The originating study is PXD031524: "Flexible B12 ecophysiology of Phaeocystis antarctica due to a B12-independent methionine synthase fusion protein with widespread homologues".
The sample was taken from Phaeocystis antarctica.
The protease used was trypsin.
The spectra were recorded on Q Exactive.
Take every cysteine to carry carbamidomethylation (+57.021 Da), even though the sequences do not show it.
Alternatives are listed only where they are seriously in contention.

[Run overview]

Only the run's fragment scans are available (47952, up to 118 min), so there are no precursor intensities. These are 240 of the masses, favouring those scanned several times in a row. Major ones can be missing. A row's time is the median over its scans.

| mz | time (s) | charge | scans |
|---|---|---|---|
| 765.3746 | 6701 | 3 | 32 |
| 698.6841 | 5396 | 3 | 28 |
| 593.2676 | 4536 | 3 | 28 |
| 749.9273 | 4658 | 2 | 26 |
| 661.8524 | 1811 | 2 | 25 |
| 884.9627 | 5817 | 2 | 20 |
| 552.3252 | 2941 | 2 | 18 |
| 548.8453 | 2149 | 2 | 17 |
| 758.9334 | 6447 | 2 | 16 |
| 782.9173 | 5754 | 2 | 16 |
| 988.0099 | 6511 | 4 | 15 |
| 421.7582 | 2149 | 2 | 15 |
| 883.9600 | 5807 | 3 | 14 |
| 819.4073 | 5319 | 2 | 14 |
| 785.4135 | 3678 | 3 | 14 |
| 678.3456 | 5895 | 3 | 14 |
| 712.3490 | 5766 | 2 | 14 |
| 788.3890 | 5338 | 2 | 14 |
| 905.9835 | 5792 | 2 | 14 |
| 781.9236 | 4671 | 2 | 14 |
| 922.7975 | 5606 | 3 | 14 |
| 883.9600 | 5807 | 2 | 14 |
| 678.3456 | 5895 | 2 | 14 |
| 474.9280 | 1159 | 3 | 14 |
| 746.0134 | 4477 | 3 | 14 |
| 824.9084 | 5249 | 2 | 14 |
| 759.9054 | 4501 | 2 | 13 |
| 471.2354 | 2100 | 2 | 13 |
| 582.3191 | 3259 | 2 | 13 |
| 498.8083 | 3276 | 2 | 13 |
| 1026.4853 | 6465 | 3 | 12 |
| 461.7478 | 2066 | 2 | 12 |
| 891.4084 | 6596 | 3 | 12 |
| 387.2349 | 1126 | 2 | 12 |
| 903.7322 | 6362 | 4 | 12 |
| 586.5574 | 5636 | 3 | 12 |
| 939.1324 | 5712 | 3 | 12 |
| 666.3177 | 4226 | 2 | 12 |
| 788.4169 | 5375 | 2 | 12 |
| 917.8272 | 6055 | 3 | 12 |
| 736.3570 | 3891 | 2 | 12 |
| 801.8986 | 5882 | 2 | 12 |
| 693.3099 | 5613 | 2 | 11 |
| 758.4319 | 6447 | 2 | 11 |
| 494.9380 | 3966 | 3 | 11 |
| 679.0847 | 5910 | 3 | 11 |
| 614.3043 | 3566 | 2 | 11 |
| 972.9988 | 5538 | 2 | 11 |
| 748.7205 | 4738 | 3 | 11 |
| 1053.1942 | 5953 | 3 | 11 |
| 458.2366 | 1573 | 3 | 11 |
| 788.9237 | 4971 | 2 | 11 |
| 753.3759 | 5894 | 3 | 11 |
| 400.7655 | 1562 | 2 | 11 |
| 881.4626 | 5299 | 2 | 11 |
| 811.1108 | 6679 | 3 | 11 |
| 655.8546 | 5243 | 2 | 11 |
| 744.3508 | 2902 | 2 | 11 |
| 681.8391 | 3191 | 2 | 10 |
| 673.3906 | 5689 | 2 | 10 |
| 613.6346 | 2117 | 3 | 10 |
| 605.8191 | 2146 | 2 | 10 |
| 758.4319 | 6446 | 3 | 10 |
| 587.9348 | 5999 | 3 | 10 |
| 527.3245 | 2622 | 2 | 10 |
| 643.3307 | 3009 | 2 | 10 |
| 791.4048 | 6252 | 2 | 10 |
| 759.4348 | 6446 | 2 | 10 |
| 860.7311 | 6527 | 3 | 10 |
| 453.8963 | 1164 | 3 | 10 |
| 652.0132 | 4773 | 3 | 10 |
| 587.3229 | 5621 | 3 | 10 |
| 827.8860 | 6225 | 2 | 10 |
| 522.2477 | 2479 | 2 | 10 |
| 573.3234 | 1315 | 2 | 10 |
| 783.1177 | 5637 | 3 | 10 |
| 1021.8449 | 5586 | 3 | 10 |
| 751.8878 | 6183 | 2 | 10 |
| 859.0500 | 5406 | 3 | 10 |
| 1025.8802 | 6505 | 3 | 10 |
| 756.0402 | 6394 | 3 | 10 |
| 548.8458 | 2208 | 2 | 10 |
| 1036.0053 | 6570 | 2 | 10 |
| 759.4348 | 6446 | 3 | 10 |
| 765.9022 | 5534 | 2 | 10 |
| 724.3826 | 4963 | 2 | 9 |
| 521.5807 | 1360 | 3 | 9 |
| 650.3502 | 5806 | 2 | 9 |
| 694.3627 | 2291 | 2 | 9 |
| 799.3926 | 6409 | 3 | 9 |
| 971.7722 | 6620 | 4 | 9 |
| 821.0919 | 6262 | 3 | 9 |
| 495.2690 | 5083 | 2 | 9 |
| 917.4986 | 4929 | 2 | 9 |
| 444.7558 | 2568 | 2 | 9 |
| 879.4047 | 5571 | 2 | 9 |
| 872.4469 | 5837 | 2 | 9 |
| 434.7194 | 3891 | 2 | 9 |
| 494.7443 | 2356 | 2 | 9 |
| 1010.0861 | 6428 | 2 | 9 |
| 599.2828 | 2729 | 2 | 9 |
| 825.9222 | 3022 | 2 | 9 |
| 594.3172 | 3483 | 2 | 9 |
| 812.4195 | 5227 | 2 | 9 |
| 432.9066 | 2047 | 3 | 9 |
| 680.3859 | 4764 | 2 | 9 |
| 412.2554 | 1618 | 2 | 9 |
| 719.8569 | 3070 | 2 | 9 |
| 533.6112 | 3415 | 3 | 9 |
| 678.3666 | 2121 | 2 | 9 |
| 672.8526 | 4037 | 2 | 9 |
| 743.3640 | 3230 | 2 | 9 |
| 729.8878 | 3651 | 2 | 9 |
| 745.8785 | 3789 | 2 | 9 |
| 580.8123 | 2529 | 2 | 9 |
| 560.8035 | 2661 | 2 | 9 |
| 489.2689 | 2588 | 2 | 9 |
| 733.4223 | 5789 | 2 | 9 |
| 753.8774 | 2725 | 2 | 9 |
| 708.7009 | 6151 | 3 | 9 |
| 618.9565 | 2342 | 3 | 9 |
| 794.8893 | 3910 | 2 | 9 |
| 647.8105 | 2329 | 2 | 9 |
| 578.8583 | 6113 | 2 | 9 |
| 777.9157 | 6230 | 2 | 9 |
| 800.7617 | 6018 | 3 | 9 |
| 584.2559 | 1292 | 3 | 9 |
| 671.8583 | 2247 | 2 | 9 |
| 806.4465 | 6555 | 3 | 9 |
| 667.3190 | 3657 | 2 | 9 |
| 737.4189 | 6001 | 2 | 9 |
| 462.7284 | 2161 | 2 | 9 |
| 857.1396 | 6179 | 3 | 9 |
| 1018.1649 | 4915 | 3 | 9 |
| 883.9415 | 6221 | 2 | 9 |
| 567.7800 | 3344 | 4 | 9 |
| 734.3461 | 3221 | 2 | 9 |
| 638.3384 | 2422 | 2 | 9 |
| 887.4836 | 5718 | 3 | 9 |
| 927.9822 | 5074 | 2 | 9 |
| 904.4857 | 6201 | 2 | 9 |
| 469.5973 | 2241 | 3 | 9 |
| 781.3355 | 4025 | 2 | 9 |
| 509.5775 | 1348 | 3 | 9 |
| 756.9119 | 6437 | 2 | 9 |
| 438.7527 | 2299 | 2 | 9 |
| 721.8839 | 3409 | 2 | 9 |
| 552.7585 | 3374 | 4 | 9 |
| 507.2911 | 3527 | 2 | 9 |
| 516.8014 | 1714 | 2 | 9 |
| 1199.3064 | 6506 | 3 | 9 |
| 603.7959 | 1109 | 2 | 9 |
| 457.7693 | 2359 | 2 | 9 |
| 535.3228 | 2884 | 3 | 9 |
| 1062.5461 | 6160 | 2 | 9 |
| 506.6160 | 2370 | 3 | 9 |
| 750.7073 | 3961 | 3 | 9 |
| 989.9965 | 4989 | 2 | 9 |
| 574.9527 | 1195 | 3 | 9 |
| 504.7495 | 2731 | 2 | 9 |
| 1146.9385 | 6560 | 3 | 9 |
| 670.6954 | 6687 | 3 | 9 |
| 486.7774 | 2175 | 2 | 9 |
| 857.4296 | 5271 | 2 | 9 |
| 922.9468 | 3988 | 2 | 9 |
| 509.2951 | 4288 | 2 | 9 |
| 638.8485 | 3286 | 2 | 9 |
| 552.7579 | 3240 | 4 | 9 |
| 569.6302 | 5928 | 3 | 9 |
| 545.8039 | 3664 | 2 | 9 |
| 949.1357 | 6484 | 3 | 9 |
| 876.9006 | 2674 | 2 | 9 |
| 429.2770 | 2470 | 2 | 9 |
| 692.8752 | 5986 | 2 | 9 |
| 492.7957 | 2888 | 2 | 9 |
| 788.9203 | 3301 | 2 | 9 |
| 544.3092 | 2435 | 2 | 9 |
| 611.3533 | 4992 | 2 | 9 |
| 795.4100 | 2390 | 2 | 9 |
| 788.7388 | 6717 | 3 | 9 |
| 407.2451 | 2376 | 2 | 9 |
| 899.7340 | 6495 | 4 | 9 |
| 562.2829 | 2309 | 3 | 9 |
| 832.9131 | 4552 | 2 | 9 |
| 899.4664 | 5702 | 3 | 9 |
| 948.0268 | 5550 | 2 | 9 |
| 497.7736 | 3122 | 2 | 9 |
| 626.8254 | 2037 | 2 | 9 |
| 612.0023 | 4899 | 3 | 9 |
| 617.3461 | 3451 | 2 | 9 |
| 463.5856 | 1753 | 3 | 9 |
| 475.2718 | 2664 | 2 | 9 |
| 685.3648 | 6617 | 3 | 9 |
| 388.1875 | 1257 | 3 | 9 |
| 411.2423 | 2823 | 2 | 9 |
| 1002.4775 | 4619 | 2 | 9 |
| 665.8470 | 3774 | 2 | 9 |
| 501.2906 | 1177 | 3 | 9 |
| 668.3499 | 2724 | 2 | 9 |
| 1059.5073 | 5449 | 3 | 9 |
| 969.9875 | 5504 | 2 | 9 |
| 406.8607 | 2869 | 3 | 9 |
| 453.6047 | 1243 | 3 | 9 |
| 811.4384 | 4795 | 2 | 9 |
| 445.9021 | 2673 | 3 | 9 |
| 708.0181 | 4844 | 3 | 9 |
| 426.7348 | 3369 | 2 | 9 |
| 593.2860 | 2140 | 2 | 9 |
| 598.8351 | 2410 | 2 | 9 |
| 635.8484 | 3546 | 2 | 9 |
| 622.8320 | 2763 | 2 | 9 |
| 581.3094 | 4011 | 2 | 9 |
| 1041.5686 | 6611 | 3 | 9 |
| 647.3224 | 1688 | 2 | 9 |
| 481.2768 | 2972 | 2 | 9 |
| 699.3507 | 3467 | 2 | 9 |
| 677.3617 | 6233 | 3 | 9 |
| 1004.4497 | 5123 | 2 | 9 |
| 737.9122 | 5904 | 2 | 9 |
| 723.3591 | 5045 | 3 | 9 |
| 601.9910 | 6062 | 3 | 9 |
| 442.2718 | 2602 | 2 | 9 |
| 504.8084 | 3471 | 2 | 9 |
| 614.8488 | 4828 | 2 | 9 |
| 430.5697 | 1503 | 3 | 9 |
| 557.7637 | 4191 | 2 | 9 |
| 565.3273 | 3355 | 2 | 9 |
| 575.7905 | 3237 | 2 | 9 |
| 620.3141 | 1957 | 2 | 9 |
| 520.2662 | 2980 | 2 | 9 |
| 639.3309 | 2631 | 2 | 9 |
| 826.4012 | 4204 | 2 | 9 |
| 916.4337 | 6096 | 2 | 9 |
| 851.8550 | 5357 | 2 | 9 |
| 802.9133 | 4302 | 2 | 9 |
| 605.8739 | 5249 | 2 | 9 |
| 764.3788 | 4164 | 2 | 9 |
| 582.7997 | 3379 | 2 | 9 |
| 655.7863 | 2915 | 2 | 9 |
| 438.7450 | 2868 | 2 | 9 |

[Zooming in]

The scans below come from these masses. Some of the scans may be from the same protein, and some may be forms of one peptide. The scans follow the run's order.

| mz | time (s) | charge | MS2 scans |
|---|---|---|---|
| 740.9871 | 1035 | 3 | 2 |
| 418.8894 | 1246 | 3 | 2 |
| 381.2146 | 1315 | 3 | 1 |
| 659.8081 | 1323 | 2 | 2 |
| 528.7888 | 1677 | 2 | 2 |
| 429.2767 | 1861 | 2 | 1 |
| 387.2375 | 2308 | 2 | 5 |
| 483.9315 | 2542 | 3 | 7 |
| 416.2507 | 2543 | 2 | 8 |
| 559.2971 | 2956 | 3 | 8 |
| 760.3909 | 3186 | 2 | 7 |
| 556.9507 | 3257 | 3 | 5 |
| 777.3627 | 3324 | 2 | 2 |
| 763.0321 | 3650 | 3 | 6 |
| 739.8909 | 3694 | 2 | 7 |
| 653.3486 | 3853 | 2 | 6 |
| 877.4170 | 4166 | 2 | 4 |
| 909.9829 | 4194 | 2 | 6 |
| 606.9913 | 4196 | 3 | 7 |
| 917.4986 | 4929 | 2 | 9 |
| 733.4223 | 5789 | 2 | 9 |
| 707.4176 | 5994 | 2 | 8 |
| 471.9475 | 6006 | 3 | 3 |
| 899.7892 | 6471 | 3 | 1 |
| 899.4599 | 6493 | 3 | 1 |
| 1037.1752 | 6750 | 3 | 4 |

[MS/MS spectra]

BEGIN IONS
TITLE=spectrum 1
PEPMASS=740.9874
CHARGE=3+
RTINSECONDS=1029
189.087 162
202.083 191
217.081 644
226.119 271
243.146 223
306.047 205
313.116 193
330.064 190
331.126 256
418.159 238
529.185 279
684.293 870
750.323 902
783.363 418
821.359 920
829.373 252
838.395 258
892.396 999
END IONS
What each peak is:
750.323  y7
821.359  y8
892.396  y9
217.081  b2
331.126  b3
418.159  b4
829.373  y16-NH3^2
313.116  b3-H2O
529.185  b5-H2O
189.087  a2
202.083  int(NS)
243.146  int(KN)
684.293  int(PNDKND)
First choice: TDNSEPNDKNDVAASSDENKA
Chance of being right: 90%
Close rivals: n/a
From: Uncharacterized protein (PANT1444_LOCUS19154, A0A7S0I101)

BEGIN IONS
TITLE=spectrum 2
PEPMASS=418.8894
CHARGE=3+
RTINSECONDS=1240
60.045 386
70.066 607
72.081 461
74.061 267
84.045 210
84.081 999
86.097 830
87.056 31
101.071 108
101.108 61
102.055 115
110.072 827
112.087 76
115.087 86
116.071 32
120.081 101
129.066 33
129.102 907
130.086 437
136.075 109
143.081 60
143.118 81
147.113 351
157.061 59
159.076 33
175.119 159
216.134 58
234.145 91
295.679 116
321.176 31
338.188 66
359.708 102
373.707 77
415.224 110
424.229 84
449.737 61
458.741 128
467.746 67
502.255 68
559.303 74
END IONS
What each peak is:
147.113  y1
74.061  y1^2
234.145  y2
321.176  y3
559.303  y12^2
338.188  b7^2
373.707  b8^2
424.229  b9^2
467.746  b10^2
129.102  y1-H2O
130.086  y1-NH3
216.134  y2-H2O
415.224  b9-H2O^2
458.741  b10-H2O^2
502.255  b11-H2O^2
101.071  int(GA-CO)
129.066  int(GA)
60.045  Imm-S
70.066  Imm-P
84.081  Imm-K-NH3
86.097  Imm-L/I
101.108  Imm-K
110.072  Imm-H
112.087  Imm-R-NH3
First choice: HGRPGIGATSSSK
Chance of being right: 99%
Close rivals: n/a
From: 40S ribosomal protein S15 (PANT1444_LOCUS14002, A0A7S0HRP4)

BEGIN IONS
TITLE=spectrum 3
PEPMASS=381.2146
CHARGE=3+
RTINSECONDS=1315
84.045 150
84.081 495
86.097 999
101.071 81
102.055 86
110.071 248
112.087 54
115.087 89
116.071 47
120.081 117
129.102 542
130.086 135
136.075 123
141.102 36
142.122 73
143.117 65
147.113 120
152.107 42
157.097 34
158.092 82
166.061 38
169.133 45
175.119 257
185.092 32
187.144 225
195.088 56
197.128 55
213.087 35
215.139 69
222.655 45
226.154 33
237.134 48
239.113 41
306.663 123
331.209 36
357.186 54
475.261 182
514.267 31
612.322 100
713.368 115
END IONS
What each peak is:
175.119  y1
475.261  y5
612.322  y6
306.663  y6^2
713.368  y7
357.186  y7^2
215.139  b2
158.092  y1-NH3
197.128  b2-H2O
187.144  a2
129.102  int(GV-CO)
157.097  int(GV)
195.088  int(HG)
239.113  int(TH)
86.097  Imm-L/I
110.071  Imm-H
112.087  Imm-R-NH3
First choice: LTTITHGGVSR
Chance of being right: 99%
Close rivals: n/a
From: Feruloyl esterase (PANT1444_LOCUS8473, A0A7S0EGW7)

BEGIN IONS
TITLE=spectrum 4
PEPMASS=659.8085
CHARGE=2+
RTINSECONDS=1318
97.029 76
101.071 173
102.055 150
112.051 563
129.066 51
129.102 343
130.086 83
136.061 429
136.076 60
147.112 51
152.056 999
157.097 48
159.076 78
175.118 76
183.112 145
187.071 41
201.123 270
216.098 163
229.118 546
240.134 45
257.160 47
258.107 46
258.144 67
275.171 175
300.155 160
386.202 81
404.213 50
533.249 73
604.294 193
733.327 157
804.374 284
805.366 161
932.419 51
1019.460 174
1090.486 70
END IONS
What each peak is:
147.112  y1
275.171  y2
404.213  y3
533.249  y4
604.294  y5
733.327  y6
804.374  y7
932.419  y8
1019.460  y9
1090.486  y10
229.118  b2
300.155  b3
129.102  y1-H2O
130.086  y1-NH3
257.160  y2-H2O
258.144  y2-NH3
386.202  y3-H2O
201.123  a2
159.076  int(AS)
187.071  int(DA)
216.098  int(SQ)
258.107  int(EQ)
101.071  Imm-Q
102.055  Imm-E
First choice: LDASQAEAEEQK
Chance of being right: 99%
Close rivals: n/a
From: Uncharacterized protein (PANT1444_LOCUS2659, A0A7S0E3Z6)

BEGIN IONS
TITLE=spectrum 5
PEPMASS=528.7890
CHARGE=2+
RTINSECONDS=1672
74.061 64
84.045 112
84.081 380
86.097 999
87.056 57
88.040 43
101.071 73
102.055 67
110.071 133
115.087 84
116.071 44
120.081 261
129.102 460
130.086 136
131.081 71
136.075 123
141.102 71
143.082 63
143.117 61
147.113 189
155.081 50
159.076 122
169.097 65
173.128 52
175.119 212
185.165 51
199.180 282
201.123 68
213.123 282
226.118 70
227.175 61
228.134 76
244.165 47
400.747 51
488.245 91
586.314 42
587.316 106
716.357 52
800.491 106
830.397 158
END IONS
What each peak is:
175.119  y1
488.245  y4
587.316  y5
716.357  y6
830.397  y7
227.175  b2
199.180  a2
84.045  Imm-E-H2O
86.097  Imm-L/I
87.056  Imm-N
102.055  Imm-E
First choice: LINEVSPER
Chance of being right: 99%
Close rivals: n/a
From: Helicase ATP-binding domain-containing protein (PANT1444_LOCUS15776, A0A7S0HQI1)

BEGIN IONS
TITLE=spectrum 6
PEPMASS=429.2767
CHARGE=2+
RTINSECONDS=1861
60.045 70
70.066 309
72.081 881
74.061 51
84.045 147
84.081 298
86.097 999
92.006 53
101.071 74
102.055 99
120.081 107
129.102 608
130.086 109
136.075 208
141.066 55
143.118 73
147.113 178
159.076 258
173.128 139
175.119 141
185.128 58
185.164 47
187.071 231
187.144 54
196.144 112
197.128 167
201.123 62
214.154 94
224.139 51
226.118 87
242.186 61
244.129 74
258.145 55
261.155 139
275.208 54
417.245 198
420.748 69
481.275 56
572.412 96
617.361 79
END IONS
What each peak is:
147.113  y1
275.208  y2
572.412  y5
187.071  b2
129.102  y1-H2O
130.086  y1-NH3
159.076  a2
258.145  a3
185.128  int(AL)
242.186  int(LK)
72.081  Imm-V
84.081  Imm-K-NH3
86.097  Imm-L/I
First choice: DAVALLKK
Chance of being right: 95%
Close rivals: n/a
From: Large ribosomal subunit protein uL4 C-terminal domain-containing protein (PANT1444_LOCUS7470, A0A7S0EDW9)

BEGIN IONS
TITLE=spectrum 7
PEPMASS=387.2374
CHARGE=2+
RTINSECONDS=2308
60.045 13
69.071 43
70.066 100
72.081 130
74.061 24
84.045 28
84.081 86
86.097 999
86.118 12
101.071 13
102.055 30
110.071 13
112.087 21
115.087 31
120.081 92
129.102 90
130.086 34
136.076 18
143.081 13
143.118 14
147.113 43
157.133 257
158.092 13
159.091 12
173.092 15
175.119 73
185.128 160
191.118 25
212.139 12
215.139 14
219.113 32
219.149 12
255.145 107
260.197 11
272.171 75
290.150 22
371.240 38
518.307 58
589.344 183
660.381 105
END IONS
What each peak is:
175.119  y1
272.171  y2
371.240  y3
518.307  y4
589.344  y5
660.381  y6
185.128  b2
158.092  y1-NH3
255.145  y2-NH3
157.133  a2
115.087  int(AA-CO)
143.081  int(AA)
191.118  int(AF-CO)
219.113  int(AF)
290.150  int(AAF)
70.066  Imm-P
72.081  Imm-V
86.097  Imm-L/I
112.087  Imm-R-NH3
120.081  Imm-F
First choice: IAAFVPR
Chance of being right: 99%
Close rivals: n/a
From: Ribosomal protein S23 (PANT1444_LOCUS21077, A0A7S0I5F0)

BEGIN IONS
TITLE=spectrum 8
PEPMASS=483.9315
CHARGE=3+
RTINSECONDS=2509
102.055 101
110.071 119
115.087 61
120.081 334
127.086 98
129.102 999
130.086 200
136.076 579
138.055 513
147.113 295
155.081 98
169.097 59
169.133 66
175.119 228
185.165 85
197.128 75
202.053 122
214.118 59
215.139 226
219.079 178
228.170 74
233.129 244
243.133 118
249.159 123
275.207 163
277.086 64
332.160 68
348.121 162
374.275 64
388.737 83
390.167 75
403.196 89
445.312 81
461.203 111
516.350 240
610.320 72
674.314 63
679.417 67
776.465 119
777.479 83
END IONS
What each peak is:
147.113  y1
275.207  y2
374.275  y3
445.312  y4
516.350  y5
679.417  y6
776.465  y7
388.737  y7^2
219.079  b2
348.121  b3
461.203  b4
674.314  b6
129.102  y1-H2O
130.086  y1-NH3
155.081  b2-CH4SO
610.320  b6-CH4SO
332.160  int(PYA)
390.167  int(M[Oxidation]EL)
403.196  int(PYAA)
102.055  Imm-E
136.076  Imm-Y
First choice: AM[Oxidation]ELVNPYAAVKK
Chance of being right: 99%
Close rivals: n/a
From: Large ribosomal subunit protein uL4 C-terminal domain-containing protein (PANT1444_LOCUS7470, A0A7S0EDW9)

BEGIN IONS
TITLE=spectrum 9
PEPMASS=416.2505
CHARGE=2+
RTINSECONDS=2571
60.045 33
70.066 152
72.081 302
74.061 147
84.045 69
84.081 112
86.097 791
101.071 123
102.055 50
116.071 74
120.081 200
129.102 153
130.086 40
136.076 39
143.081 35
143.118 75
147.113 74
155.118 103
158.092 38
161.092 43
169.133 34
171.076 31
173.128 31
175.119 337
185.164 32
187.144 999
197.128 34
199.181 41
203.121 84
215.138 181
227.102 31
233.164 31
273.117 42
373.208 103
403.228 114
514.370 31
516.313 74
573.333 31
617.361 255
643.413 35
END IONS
What each peak is:
175.119  y1
403.228  y3
516.313  y4
617.361  y5
215.138  b2
158.092  y1-NH3
273.117  y2-NH3
197.128  b2-H2O
74.061  a1
187.144  a2
86.097  Imm-L/I
First choice: TLTLIDR
Chance of being right: 98%
Close rivals: n/a
From: Histidine kinase/HSP90-like ATPase domain-containing protein (PANT1444_LOCUS7623, A0A7S0EG96)

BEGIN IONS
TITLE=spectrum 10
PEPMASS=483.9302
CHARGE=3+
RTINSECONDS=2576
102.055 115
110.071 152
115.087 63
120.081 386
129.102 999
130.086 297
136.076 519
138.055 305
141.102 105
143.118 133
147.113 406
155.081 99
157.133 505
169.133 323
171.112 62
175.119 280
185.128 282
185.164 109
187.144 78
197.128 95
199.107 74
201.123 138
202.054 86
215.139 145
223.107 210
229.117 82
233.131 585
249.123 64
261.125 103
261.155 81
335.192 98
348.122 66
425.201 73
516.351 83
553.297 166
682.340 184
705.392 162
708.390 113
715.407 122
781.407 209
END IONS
The same precursor as scan 8. Recurring here: scan 8's b3, y1 and y5.
What each peak is:
147.113  y1
516.351  y5
348.122  b3
129.102  y1-H2O
130.086  y1-NH3
155.081  b2-CH4SO
102.055  Imm-E
136.076  Imm-Y
First choice: AM[Oxidation]ELVNPYAAVKK
Chance of being right: 90%
Close rivals: n/a
From: Large ribosomal subunit protein uL4 C-terminal domain-containing protein (PANT1444_LOCUS7470, A0A7S0EDW9)

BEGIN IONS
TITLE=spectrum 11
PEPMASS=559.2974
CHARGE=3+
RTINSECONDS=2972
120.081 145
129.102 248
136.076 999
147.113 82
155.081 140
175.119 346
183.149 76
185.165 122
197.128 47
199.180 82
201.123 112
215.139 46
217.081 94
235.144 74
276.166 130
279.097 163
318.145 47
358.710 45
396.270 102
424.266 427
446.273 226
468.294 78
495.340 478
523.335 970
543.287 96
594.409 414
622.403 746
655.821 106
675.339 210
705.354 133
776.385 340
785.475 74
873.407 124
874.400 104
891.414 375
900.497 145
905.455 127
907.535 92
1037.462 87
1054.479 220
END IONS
What each peak is:
175.119  y1
276.166  y2
446.273  y4
675.339  y6
776.385  y7
891.414  y8
1054.479  y9
424.266  b4
523.335  b5
622.403  b6
785.475  b7
900.497  b8
543.287  y5-NH3
873.407  y8-H2O
874.400  y8-NH3
1037.462  y9-NH3
396.270  a4
495.340  a5
594.409  a6
155.081  int(GP)
197.128  int(IT-H2O)
215.139  int(IT)
217.081  int(DT)
279.097  int(YD)
136.076  Imm-Y
First choice: RGPLVVYDTDNGITR
Chance of being right: 99%
Close rivals: n/a
From: Large ribosomal subunit protein uL4 C-terminal domain-containing protein (PANT1444_LOCUS7470, A0A7S0EDW9)

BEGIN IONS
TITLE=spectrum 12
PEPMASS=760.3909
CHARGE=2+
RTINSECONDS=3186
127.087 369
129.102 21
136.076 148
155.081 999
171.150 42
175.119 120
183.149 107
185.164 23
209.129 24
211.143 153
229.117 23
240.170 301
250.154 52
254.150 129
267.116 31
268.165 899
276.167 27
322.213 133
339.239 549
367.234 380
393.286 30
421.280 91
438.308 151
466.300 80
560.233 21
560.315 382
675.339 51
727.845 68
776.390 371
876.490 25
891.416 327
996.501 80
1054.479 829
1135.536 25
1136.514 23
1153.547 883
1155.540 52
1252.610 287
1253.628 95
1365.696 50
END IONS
Relative to scan 11, the neutral mass is about 156.10 Da lighter. Shared peaks include that scan's y1, y2, y6, y7, y8 and y9. Shifted by that mass: scan 11's b4 to 268.165 (b3 here), b5 to 367.234 (b4 here), b6 to 466.300 (b5 here).
What each peak is:
175.119  y1
276.167  y2
560.315  y5
675.339  y6
776.390  y7
891.416  y8
1054.479  y9
1153.547  y10
1252.610  y11
1365.696  y12
155.081  b2
268.165  b3
367.234  b4
466.300  b5
1135.536  y10-H2O
1136.514  y10-NH3
250.154  b3-H2O
127.087  a2
240.170  a3
339.239  a4
438.308  a5
183.149  int(PL-CO)
211.143  int(PL)
136.076  Imm-Y
First choice: GPLVVYDTDNGITR
Chance of being right: 99%
Close rivals: n/a
From: Large ribosomal subunit protein uL4 C-terminal domain-containing protein (PANT1444_LOCUS7470, A0A7S0EDW9)

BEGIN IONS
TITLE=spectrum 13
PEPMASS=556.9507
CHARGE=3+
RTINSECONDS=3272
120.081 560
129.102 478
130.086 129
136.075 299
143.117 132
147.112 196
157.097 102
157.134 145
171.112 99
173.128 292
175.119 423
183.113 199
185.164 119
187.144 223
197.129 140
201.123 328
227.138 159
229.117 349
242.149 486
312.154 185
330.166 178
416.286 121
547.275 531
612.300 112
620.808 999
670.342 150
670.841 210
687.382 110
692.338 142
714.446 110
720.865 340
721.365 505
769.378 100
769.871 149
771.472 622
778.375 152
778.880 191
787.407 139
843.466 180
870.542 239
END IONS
What each peak is:
175.119  y1
620.808  y11^2
670.342  y12^2
720.865  y13^2
778.375  y14^2
229.117  b2
330.166  b3
787.407  y7-NH3
612.300  y11-NH3^2
769.378  y14-H2O^2
769.871  y14-NH3^2
312.154  b3-H2O
201.123  a2
120.081  Imm-F
670.841  y12^2 M+1
721.365  y13^2 M+1
778.880  y14^2 M+1
First choice: LDTVFGTMTRPSSTR
Chance of being right: 90%
Close rivals: n/a
From: Large ribosomal subunit protein uL4 C-terminal domain-containing protein (PANT1444_LOCUS7470, A0A7S0EDW9)

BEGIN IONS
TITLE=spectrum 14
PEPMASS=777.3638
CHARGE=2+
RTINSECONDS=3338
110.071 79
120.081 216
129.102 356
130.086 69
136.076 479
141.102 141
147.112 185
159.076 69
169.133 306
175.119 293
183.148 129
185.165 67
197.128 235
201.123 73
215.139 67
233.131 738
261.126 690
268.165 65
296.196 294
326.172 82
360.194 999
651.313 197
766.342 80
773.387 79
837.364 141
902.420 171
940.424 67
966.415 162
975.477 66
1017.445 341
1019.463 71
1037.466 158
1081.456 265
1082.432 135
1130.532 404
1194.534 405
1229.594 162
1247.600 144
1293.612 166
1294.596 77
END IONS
What each peak is:
175.119  y1
651.313  y5
766.342  y6
837.364  y7
966.415  y8
1081.456  y9
1194.534  y10
1293.612  y11
261.126  b2
360.194  b3
902.420  y8-CH4SO
1017.445  y9-CH4SO
1130.532  y10-CH4SO
1229.594  y11-CH4SO
197.128  b2-CH4SO
296.196  b3-CH4SO
233.131  a2
201.123  int(LS)
First choice: M[Oxidation]LVIDEADEM[Oxidation]LSR
Chance of being right: 99%
Close rivals: n/a
From: RNA helicase (PANT1444_LOCUS2706, A0A7S0E1Y7)

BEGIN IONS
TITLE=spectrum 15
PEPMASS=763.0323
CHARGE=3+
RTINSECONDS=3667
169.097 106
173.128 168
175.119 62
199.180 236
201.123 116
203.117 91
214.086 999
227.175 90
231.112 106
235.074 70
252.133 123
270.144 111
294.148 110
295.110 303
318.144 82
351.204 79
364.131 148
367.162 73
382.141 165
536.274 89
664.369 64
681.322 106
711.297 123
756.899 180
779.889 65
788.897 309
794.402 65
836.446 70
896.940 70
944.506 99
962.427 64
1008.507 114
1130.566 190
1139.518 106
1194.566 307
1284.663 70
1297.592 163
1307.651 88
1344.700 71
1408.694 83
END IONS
What each peak is:
294.148  y2
536.274  y4
664.369  y5
836.446  y7
1008.507  y9
1194.566  y11
1307.651  y12
1408.694  y13
788.897  y15^2
896.940  y17^2
295.110  b2
382.141  b3
711.297  b6
944.506  y9-CH4SO
1130.566  y11-CH4SO
1344.700  y13-CH4SO
756.899  y15-CH4SO^2
779.889  y15-H2O^2
231.112  b2-CH4SO
318.144  b3-CH4SO
364.131  b3-H2O
962.427  b9-H2O
252.133  int(PAT-H2O)
270.144  int(PAT)
First choice: FM[Oxidation]SLTDPATLGEGDTAKLEM[Oxidation]K
Chance of being right: 99%
Close rivals: n/a
From: Histidine kinase/HSP90-like ATPase domain-containing protein (PANT1444_LOCUS7623, A0A7S0EG96)

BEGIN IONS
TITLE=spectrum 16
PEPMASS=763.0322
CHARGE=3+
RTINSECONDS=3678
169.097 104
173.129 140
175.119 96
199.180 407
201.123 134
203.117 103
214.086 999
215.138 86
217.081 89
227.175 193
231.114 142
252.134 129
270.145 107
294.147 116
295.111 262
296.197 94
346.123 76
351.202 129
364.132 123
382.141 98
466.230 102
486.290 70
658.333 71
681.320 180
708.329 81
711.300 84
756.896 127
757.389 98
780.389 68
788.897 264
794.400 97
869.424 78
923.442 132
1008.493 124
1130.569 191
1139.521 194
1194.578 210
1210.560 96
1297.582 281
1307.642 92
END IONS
Same precursor as scan 15 and at about the same time. The peaks in common include scan 15's b2, b3, b6, y2, y9, y11, y12 and y15^2.
What each peak is:
294.147  y2
1008.493  y9
1194.578  y11
1307.642  y12
788.897  y15^2
295.111  b2
382.141  b3
711.300  b6
1130.569  y11-CH4SO
756.896  y15-CH4SO^2
780.389  y15-NH3^2
231.114  b2-CH4SO
364.132  b3-H2O
252.134  int(PAT-H2O)
270.145  int(PAT)
First choice: FM[Oxidation]SLTDPATLGEGDTAKLEM[Oxidation]K
Chance of being right: 90%
Close rivals: n/a
From: Histidine kinase/HSP90-like ATPase domain-containing protein (PANT1444_LOCUS7623, A0A7S0EG96)

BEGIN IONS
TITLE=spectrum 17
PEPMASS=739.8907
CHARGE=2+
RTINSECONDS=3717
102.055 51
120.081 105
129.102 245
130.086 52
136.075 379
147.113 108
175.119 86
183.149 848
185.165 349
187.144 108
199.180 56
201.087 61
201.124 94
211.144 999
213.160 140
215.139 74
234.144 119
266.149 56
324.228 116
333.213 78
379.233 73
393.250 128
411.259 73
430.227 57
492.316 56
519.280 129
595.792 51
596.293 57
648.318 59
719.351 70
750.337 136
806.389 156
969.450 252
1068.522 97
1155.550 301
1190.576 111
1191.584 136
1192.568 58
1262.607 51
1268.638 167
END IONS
What each peak is:
147.113  y1
234.144  y2
333.213  y3
519.280  y5
648.318  y6
719.351  y7
806.389  y8
969.450  y9
1068.522  y10
1155.550  y11
1268.638  y12
211.144  b2
324.228  b3
411.259  b4
129.102  y1-H2O
130.086  y1-NH3
393.250  b4-H2O
492.316  b5-H2O
183.149  a2
201.087  int(AE)
201.124  int(IS)
102.055  Imm-E
136.075  Imm-Y
First choice: PLISVYSAEGEVSK
Chance of being right: 99%
Close rivals: n/a
From: Large ribosomal subunit protein uL4 C-terminal domain-containing protein (PANT1444_LOCUS7470, A0A7S0EDW9)

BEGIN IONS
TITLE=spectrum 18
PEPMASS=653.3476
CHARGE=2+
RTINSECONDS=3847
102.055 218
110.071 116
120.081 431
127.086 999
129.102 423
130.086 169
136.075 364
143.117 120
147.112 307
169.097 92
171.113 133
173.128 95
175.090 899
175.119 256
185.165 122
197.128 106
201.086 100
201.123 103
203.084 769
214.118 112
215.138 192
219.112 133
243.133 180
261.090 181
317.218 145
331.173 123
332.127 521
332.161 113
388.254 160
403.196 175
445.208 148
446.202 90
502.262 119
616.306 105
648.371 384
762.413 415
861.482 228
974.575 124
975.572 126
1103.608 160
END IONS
What each peak is:
147.112  y1
317.218  y3
388.254  y4
648.371  y6
762.413  y7
861.482  y8
1103.608  y10
203.084  b2
332.127  b3
445.208  b4
129.102  y1-H2O
130.086  y1-NH3
175.090  a2
143.117  int(AV-CO)
171.113  int(AV)
214.118  int(VN)
215.138  int(EL-CO)
243.133  int(EL)
261.090  int(ME)
332.161  int(PYA)
403.196  int(PYAA)
446.202  int(NPYA)
502.262  int(PYAAV)
102.055  Imm-E
136.075  Imm-Y
First choice: AMELVNPYAAVK
Chance of being right: 99%
Close rivals: n/a
From: Large ribosomal subunit protein uL4 C-terminal domain-containing protein (PANT1444_LOCUS7470, A0A7S0EDW9)

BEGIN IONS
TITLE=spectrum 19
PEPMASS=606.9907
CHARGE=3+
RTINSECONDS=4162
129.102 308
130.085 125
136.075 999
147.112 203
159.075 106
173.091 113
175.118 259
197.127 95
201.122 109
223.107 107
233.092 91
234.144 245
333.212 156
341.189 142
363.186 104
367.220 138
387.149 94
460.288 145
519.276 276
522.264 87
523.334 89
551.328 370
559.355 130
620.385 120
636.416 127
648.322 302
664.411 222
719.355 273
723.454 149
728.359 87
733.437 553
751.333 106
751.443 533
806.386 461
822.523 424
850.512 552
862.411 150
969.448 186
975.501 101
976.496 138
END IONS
Relative to scan 17, the neutral mass is about 340.18 Da heavier. Recurring here: scan 17's y1, y2, y3, y5, y6, y7, y8 and y9. Moved by the same mass: scan 17's b2 to 551.328 (b5 here), b3 to 664.411 (b6 here), b4 to 751.443 (b7 here).
What each peak is:
147.112  y1
234.144  y2
333.212  y3
519.276  y5
648.322  y6
719.355  y7
806.386  y8
969.448  y9
341.189  b3
551.328  b5
664.411  b6
751.443  b7
850.512  b8
129.102  y1-H2O
130.085  y1-NH3
733.437  b7-H2O
367.220  b7-H2O^2
523.334  a5
636.416  a6
723.454  a7
159.075  int(SA)
201.122  int(IS)
387.149  int(AEGE)
136.075  Imm-Y
First choice: [Acetyl]-AARPLISVYSAEGEVSK
Chance of being right: 99%
Close rivals: n/a
From: Large ribosomal subunit protein uL4 C-terminal domain-containing protein (PANT1444_LOCUS7470, A0A7S0EDW9)

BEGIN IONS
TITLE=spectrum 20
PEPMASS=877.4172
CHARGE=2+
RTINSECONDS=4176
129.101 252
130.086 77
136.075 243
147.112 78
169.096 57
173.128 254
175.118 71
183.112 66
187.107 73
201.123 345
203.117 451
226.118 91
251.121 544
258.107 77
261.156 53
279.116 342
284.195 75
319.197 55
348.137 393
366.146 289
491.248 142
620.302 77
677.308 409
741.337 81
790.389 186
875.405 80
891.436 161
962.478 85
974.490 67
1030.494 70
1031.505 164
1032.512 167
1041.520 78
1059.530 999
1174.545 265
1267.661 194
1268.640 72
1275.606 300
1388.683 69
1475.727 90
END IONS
What each peak is:
147.112  y1
319.197  y3
491.248  y5
677.308  y7
790.389  y8
891.436  y9
962.478  y10
1059.530  y11
1174.545  y12
1275.606  y13
1388.683  y14
1475.727  y15
279.116  b2
366.146  b3
129.101  y1-H2O
130.086  y1-NH3
201.123  y2-NH3
1041.520  y11-H2O
348.137  b3-H2O
251.121  a2
169.096  int(PA)
First choice: FMSLTDPATLGEGDTAK
Chance of being right: 99%
Close rivals: n/a
From: Histidine kinase/HSP90-like ATPase domain-containing protein (PANT1444_LOCUS7623, A0A7S0EG96)

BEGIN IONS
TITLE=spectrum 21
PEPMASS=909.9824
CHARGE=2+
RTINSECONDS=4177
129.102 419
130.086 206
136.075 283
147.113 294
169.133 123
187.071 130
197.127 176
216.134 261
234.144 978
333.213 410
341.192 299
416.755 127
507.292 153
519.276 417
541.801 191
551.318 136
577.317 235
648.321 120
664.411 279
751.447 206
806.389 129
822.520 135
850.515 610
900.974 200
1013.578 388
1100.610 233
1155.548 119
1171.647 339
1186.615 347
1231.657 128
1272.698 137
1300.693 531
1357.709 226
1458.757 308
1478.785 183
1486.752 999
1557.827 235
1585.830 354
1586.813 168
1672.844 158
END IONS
The same neutral mass as scan 19, in a different charge state and at about the same time. Shared peaks include that scan's b7, b8, y1, y2, y3, y5, y6 and y8.
What each peak is:
147.113  y1
234.144  y2
333.213  y3
519.276  y5
648.321  y6
806.389  y8
1155.548  y11
1478.785  y14
341.192  b3
664.411  b6
751.447  b7
850.515  b8
1013.578  b9
507.292  b9^2
1100.610  b10
1171.647  b11
1300.693  b12
1357.709  b13
1486.752  b14
1585.830  b15
1672.844  b16
129.102  y1-H2O
130.086  y1-NH3
216.134  y2-H2O
416.755  b8-H2O^2
541.801  b10-H2O^2
577.317  b11-H2O^2
822.520  a8
1272.698  a12
1458.757  a14
1557.827  a15
900.974  prec-H2O^2
187.071  int(EG)
136.075  Imm-Y
First choice: [Acetyl]-AARPLISVYSAEGEVSK
Chance of being right: 99%
Close rivals: n/a
From: Large ribosomal subunit protein uL4 C-terminal domain-containing protein (PANT1444_LOCUS7470, A0A7S0EDW9)

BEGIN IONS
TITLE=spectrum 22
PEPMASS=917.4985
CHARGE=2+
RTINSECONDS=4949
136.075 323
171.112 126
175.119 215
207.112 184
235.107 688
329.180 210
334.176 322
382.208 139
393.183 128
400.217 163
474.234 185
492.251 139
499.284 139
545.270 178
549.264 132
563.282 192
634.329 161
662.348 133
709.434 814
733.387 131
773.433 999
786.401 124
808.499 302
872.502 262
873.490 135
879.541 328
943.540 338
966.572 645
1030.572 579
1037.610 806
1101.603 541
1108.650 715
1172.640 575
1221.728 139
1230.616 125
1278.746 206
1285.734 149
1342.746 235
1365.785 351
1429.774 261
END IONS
What each peak is:
175.119  y1
773.433  y7
872.502  y8
943.540  y9
1030.572  y10
1101.603  y11
1172.640  y12
1285.734  y13
1429.774  y15
235.107  b2
334.176  b3
492.251  b5
549.264  b6
662.348  b7
733.387  b8
1342.746  b15
709.434  y7-CH4SO
808.499  y8-CH4SO
879.541  y9-CH4SO
966.572  y10-CH4SO
1037.610  y11-CH4SO
1108.650  y12-CH4SO
1221.728  y13-CH4SO
1278.746  y14-CH4SO
1365.785  y15-CH4SO
474.234  b5-H2O
207.112  a2
171.112  int(AV)
329.180  int(AVAS)
136.075  Imm-Y
First choice: YAVASGLAASAVPALVM[Oxidation]AR
Chance of being right: 99%
Close rivals: n/a
From: Large ribosomal subunit protein uL4 C-terminal domain-containing protein (PANT1444_LOCUS7470, A0A7S0EDW9)

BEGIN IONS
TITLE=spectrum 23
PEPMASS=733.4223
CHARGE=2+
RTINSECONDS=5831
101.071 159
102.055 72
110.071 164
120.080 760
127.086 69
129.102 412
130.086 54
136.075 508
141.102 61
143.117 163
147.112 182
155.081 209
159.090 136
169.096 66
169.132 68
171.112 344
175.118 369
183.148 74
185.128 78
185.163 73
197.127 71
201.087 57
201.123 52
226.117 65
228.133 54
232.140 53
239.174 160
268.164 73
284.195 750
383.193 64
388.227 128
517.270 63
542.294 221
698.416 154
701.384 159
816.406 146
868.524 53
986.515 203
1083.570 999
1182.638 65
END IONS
What each peak is:
175.118  y1
232.140  y2
388.227  y4
517.270  y5
701.384  y7
816.406  y8
986.515  y10
1083.570  y11
542.294  y11^2
1182.638  y12
171.112  b2
284.195  b3
143.117  a2
127.086  int(PG-CO)
155.081  int(PG)
169.132  int(VP-CO)
185.128  int(AI)
197.127  int(VP)
268.164  int(PGL)
383.193  int(PGLD)
102.055  Imm-E
First choice: GLIVPGLDAIEGVGR
Chance of being right: 99%
Close rivals: n/a
From: Chlorophyll a-b binding protein, chloroplastic (PANT1444_LOCUS1839, A0A7S0HAK3)

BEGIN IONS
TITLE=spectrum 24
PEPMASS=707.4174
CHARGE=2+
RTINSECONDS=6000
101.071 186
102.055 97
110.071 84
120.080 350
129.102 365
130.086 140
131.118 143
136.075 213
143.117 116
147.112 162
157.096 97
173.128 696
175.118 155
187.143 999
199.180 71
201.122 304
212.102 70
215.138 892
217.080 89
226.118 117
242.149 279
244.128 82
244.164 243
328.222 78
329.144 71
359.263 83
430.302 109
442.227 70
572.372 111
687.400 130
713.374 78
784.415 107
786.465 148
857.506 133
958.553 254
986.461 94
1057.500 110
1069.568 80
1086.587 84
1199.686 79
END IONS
What each peak is:
147.112  y1
359.263  y3
430.302  y4
572.372  y6
687.400  y7
786.465  y8
857.506  y9
958.553  y10
1199.686  y12
215.138  b2
328.222  b3
129.102  y1-H2O
130.086  y1-NH3
187.143  a2
242.149  int(LQ)
329.144  int(DAAA)
101.071  Imm-Q
First choice: TLLQTAVDAAALVK
Chance of being right: 99%
Close rivals: n/a
From: VWFA domain-containing protein (PANT1444_LOCUS2406, A0A7S0E0P1)

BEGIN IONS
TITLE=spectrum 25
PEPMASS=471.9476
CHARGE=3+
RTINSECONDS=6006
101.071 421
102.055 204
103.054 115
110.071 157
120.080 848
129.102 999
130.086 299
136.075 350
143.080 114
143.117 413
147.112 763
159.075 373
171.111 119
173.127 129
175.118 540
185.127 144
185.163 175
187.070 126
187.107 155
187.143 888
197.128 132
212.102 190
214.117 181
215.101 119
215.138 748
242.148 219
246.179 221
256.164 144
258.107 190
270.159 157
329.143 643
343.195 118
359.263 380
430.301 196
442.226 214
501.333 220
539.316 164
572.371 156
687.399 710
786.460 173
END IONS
The same neutral mass as scan 24, at another charge and at about the same time. Recurring here: scan 24's b2, y1, y3, y4, y6, y7 and y8.
What each peak is:
147.112  y1
246.179  y2
359.263  y3
430.301  y4
501.333  y5
572.371  y6
687.399  y7
786.460  y8
215.138  b2
129.102  y1-H2O
130.086  y1-NH3
197.128  b2-H2O
539.316  b5-H2O
187.143  a2
143.080  int(AA)
143.117  int(AV-CO)
159.075  int(DA-CO)
171.111  int(AV)
185.127  int(AL)
187.070  int(DA)
187.107  int(VD-CO)
214.117  int(AAA)
215.101  int(VD)
242.148  int(LQ)
256.164  int(AAL)
258.107  int(DAA)
329.143  int(DAAA)
343.195  int(LQT)
101.071  Imm-Q
First choice: TLLQTAVDAAALVK
Chance of being right: 99%
Close rivals: n/a
From: VWFA domain-containing protein (PANT1444_LOCUS2406, A0A7S0E0P1)

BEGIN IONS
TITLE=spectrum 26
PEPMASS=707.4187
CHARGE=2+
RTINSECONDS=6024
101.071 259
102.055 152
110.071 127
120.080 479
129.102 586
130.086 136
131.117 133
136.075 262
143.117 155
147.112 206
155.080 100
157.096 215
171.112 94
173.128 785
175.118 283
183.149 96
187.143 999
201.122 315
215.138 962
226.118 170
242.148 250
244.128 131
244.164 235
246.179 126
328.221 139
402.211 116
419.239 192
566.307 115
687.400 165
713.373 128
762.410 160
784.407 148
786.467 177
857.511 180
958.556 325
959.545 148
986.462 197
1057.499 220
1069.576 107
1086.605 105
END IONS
The same neutral mass as scan 25, at another charge and at about the same time. Recurring here: that scan's b2, y1, y2, y7 and y8.
What each peak is:
147.112  y1
246.179  y2
687.400  y7
786.467  y8
857.511  y9
958.556  y10
1086.605  y11
215.138  b2
328.221  b3
129.102  y1-H2O
130.086  y1-NH3
1069.576  y11-NH3
187.143  a2
101.071  Imm-Q
First choice: TLLQTAVDAAALVK
Chance of being right: 99%
Close rivals: n/a
From: VWFA domain-containing protein (PANT1444_LOCUS2406, A0A7S0E0P1)

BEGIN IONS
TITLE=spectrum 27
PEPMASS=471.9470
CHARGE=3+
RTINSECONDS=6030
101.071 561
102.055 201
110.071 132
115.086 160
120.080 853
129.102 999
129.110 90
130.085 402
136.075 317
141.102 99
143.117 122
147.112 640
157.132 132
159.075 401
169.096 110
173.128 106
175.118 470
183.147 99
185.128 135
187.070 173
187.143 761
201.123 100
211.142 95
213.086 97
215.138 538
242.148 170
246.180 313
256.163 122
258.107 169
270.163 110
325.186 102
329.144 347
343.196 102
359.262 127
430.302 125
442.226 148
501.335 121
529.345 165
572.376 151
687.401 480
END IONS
Same neutral mass as scan 24, at another charge. The peaks in common include scan 24's b2, y1, y3, y4, y6 and y7.
What each peak is:
147.112  y1
246.180  y2
359.262  y3
430.302  y4
501.335  y5
572.376  y6
687.401  y7
215.138  b2
129.102  y1-H2O
130.085  y1-NH3
187.143  a2
256.163  int(AAL)
258.107  int(DAA)
325.186  int(LQT-H2O)
329.144  int(DAAA)
343.196  int(LQT)
101.071  Imm-Q
First choice: TLLQTAVDAAALVK
Chance of being right: 99%
Close rivals: n/a
From: VWFA domain-containing protein (PANT1444_LOCUS2406, A0A7S0E0P1)

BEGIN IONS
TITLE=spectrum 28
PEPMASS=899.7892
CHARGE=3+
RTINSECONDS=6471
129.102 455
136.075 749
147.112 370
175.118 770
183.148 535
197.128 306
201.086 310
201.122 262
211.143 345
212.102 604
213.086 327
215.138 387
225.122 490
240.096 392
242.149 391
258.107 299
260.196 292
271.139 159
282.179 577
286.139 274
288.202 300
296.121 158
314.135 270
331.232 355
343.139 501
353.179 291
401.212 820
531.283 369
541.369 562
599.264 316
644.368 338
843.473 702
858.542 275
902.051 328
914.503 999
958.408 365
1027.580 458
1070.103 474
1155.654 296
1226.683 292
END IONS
What each peak is:
175.118  y1
288.202  y2
531.283  y4
644.368  y5
843.473  y7
914.503  y8
1027.580  y9
1155.654  y10
1226.683  y11
258.107  b2
958.408  b9
240.096  b2-H2O
353.179  b3-H2O
271.139  int(AAQ)
First choice: EQLQSDAADLQAEAAQLAAQLNEIR at M+1
Chance of being right: 90%
Close rivals: n/a
From: Uncharacterized protein (PANT1444_LOCUS2659, A0A7S0E3Z6)

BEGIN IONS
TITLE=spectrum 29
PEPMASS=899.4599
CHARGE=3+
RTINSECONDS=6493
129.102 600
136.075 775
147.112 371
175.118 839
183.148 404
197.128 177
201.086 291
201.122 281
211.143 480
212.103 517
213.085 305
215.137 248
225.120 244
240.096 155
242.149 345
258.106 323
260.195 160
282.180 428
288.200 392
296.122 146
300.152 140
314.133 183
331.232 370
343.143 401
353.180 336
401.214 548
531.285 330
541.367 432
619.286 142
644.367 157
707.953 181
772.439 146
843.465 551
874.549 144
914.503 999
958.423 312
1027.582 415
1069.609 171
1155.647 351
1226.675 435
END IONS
What each peak is:
175.118  y1
288.200  y2
531.285  y4
644.367  y5
772.439  y6
843.465  y7
914.503  y8
1027.582  y9
1155.647  y10
1226.675  y11
258.106  b2
240.096  b2-H2O
353.180  b3-H2O
201.086  int(AE)
242.149  int(QL)
300.152  int(ADL)
First choice: EQLQSDAADLQAEAAQLAAQLNEIR
Chance of being right: 90%
Close rivals: n/a
From: Uncharacterized protein (PANT1444_LOCUS2659, A0A7S0E3Z6)

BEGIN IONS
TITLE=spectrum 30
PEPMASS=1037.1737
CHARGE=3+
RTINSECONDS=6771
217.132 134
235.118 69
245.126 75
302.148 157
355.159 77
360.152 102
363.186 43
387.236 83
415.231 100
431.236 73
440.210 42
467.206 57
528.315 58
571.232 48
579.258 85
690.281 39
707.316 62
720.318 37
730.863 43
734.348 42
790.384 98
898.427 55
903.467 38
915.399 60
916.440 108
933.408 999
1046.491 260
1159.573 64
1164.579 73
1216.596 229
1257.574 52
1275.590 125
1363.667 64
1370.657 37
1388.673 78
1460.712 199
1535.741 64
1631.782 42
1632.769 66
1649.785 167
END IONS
What each peak is:
363.186  y3
579.258  y5
707.316  y6
933.408  y8
467.206  y8^2
1046.491  y9
1159.573  y10
1216.596  y11
1363.667  y12
1460.712  y13
730.863  y13^2
720.318  b7
916.440  b9
1275.590  b12
1388.673  b13
1535.741  b14
1649.785  b15
915.399  y8-H2O
898.427  b9-H2O
1257.574  b12-H2O
1370.657  b13-H2O
1631.782  b15-H2O
1632.769  b15-NH3
217.132  int(PF-CO)
235.118  int(PH)
245.126  int(PF)
302.148  int(PFG)
355.159  int(PEQ)
360.152  int(PFD)
415.231  int(PFGL)
431.236  int(PHPV)
528.315  int(PFGLL)
571.232  int(PEQSE)
734.348  int(PFDLFN)
First choice: EADGIPHPVPFDLFNPFGLLPEQSESEK
Chance of being right: 99%
Close rivals: n/a
From: Chlorophyll a-b binding protein, chloroplastic (PANT1444_LOCUS1839, A0A7S0HAK3)

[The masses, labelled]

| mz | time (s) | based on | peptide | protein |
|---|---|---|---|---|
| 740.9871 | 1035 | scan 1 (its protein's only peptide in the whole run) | TDNSEPNDKNDVAASSDENKA | Uncharacterized protein (A0A7S0I101) (rests on one peptide) |
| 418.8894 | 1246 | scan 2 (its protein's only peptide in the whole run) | HGRPGIGATSSSK | 40S ribosomal protein S15 (A0A7S0HRP4) (rests on one peptide) |
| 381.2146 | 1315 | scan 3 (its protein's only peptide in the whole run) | LTTITHGGVSR | Feruloyl esterase (A0A7S0EGW7) (rests on one peptide) |
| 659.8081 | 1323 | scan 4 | LDASQAEAEEQK | Uncharacterized protein (A0A7S0E3Z6) |
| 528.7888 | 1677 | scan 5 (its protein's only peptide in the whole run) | LINEVSPER | Helicase ATP-binding domain-containing protein (A0A7S0HQI1) (rests on one peptide) |
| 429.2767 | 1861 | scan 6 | DAVALLKK | Large ribosomal subunit protein uL4 C-terminal domain-containing protein (A0A7S0EDW9) |
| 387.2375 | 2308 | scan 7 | IAAFVPR | Ribosomal protein S23 (A0A7S0I5F0) |
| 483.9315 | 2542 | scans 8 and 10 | AM[Oxidation]ELVNPYAAVKK | Large ribosomal subunit protein uL4 C-terminal domain-containing protein (A0A7S0EDW9) |
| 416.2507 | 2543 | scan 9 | TLTLIDR | Histidine kinase/HSP90-like ATPase domain-containing protein (A0A7S0EG96) |
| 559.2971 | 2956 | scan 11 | RGPLVVYDTDNGITR | Large ribosomal subunit protein uL4 C-terminal domain-containing protein (A0A7S0EDW9) |
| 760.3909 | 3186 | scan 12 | GPLVVYDTDNGITR | Large ribosomal subunit protein uL4 C-terminal domain-containing protein (A0A7S0EDW9) |
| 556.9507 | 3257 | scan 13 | LDTVFGTMTRPSSTR | Large ribosomal subunit protein uL4 C-terminal domain-containing protein (A0A7S0EDW9) |
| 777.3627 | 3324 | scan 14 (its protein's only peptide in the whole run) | M[Oxidation]LVIDEADEM[Oxidation]LSR | RNA helicase (A0A7S0E1Y7) (rests on one peptide) |
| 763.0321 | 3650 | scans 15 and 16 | FM[Oxidation]SLTDPATLGEGDTAKLEM[Oxidation]K | Histidine kinase/HSP90-like ATPase domain-containing protein (A0A7S0EG96) |
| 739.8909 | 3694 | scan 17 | PLISVYSAEGEVSK | Large ribosomal subunit protein uL4 C-terminal domain-containing protein (A0A7S0EDW9) |
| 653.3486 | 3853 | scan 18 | AMELVNPYAAVK | Large ribosomal subunit protein uL4 C-terminal domain-containing protein (A0A7S0EDW9) |
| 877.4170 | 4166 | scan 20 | FMSLTDPATLGEGDTAK | Histidine kinase/HSP90-like ATPase domain-containing protein (A0A7S0EG96) |
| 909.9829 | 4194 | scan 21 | [Acetyl]-AARPLISVYSAEGEVSK | Large ribosomal subunit protein uL4 C-terminal domain-containing protein (A0A7S0EDW9) |
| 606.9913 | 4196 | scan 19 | [Acetyl]-AARPLISVYSAEGEVSK | Large ribosomal subunit protein uL4 C-terminal domain-containing protein (A0A7S0EDW9) |
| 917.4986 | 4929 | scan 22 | YAVASGLAASAVPALVM[Oxidation]AR | Large ribosomal subunit protein uL4 C-terminal domain-containing protein (A0A7S0EDW9) |
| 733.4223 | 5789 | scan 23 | GLIVPGLDAIEGVGR | Chlorophyll a-b binding protein, chloroplastic (A0A7S0HAK3) |
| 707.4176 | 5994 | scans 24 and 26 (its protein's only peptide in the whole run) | TLLQTAVDAAALVK | VWFA domain-containing protein (A0A7S0E0P1) (rests on one peptide) |
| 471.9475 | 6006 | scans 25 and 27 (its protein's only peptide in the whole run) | TLLQTAVDAAALVK | VWFA domain-containing protein (A0A7S0E0P1) (rests on one peptide) |
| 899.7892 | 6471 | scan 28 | EQLQSDAADLQAEAAQLAAQLNEIR at M+1 | Uncharacterized protein (A0A7S0E3Z6) |
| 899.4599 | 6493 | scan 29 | EQLQSDAADLQAEAAQLAAQLNEIR | Uncharacterized protein (A0A7S0E3Z6) |
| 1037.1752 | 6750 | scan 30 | EADGIPHPVPFDLFNPFGLLPEQSESEK | Chlorophyll a-b binding protein, chloroplastic (A0A7S0HAK3) |

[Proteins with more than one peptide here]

- Scans 4, 28 and 29: 2 peptides of Uncharacterized protein (PANT1444_LOCUS2659, A0A7S0E3Z6). These scans cover residues 308-319 and 345-369 of its 443 residues.
- Scans 6, 8, 10, 11, 12, 13, 17, 18, 19, 21 and 22: 9 peptides of Large ribosomal subunit protein uL4 C-terminal domain-containing protein (PANT1444_LOCUS7470, A0A7S0EDW9). These scans cover residues 2-18, 120-138, 164-171, 203-217, 258-272 and 326-338 of its 387 residues.
- Scans 9, 15, 16 and 20: 3 peptides of Histidine kinase/HSP90-like ATPase domain-containing protein (PANT1444_LOCUS7623, A0A7S0EG96). These scans cover residues 111-131 and 140-146 of its 187 residues.
- Scans 23 and 30: 2 peptides of Chlorophyll a-b binding protein, chloroplastic (PANT1444_LOCUS1839, A0A7S0HAK3). These scans cover residues 206-233 and 260-274 of its 312 residues.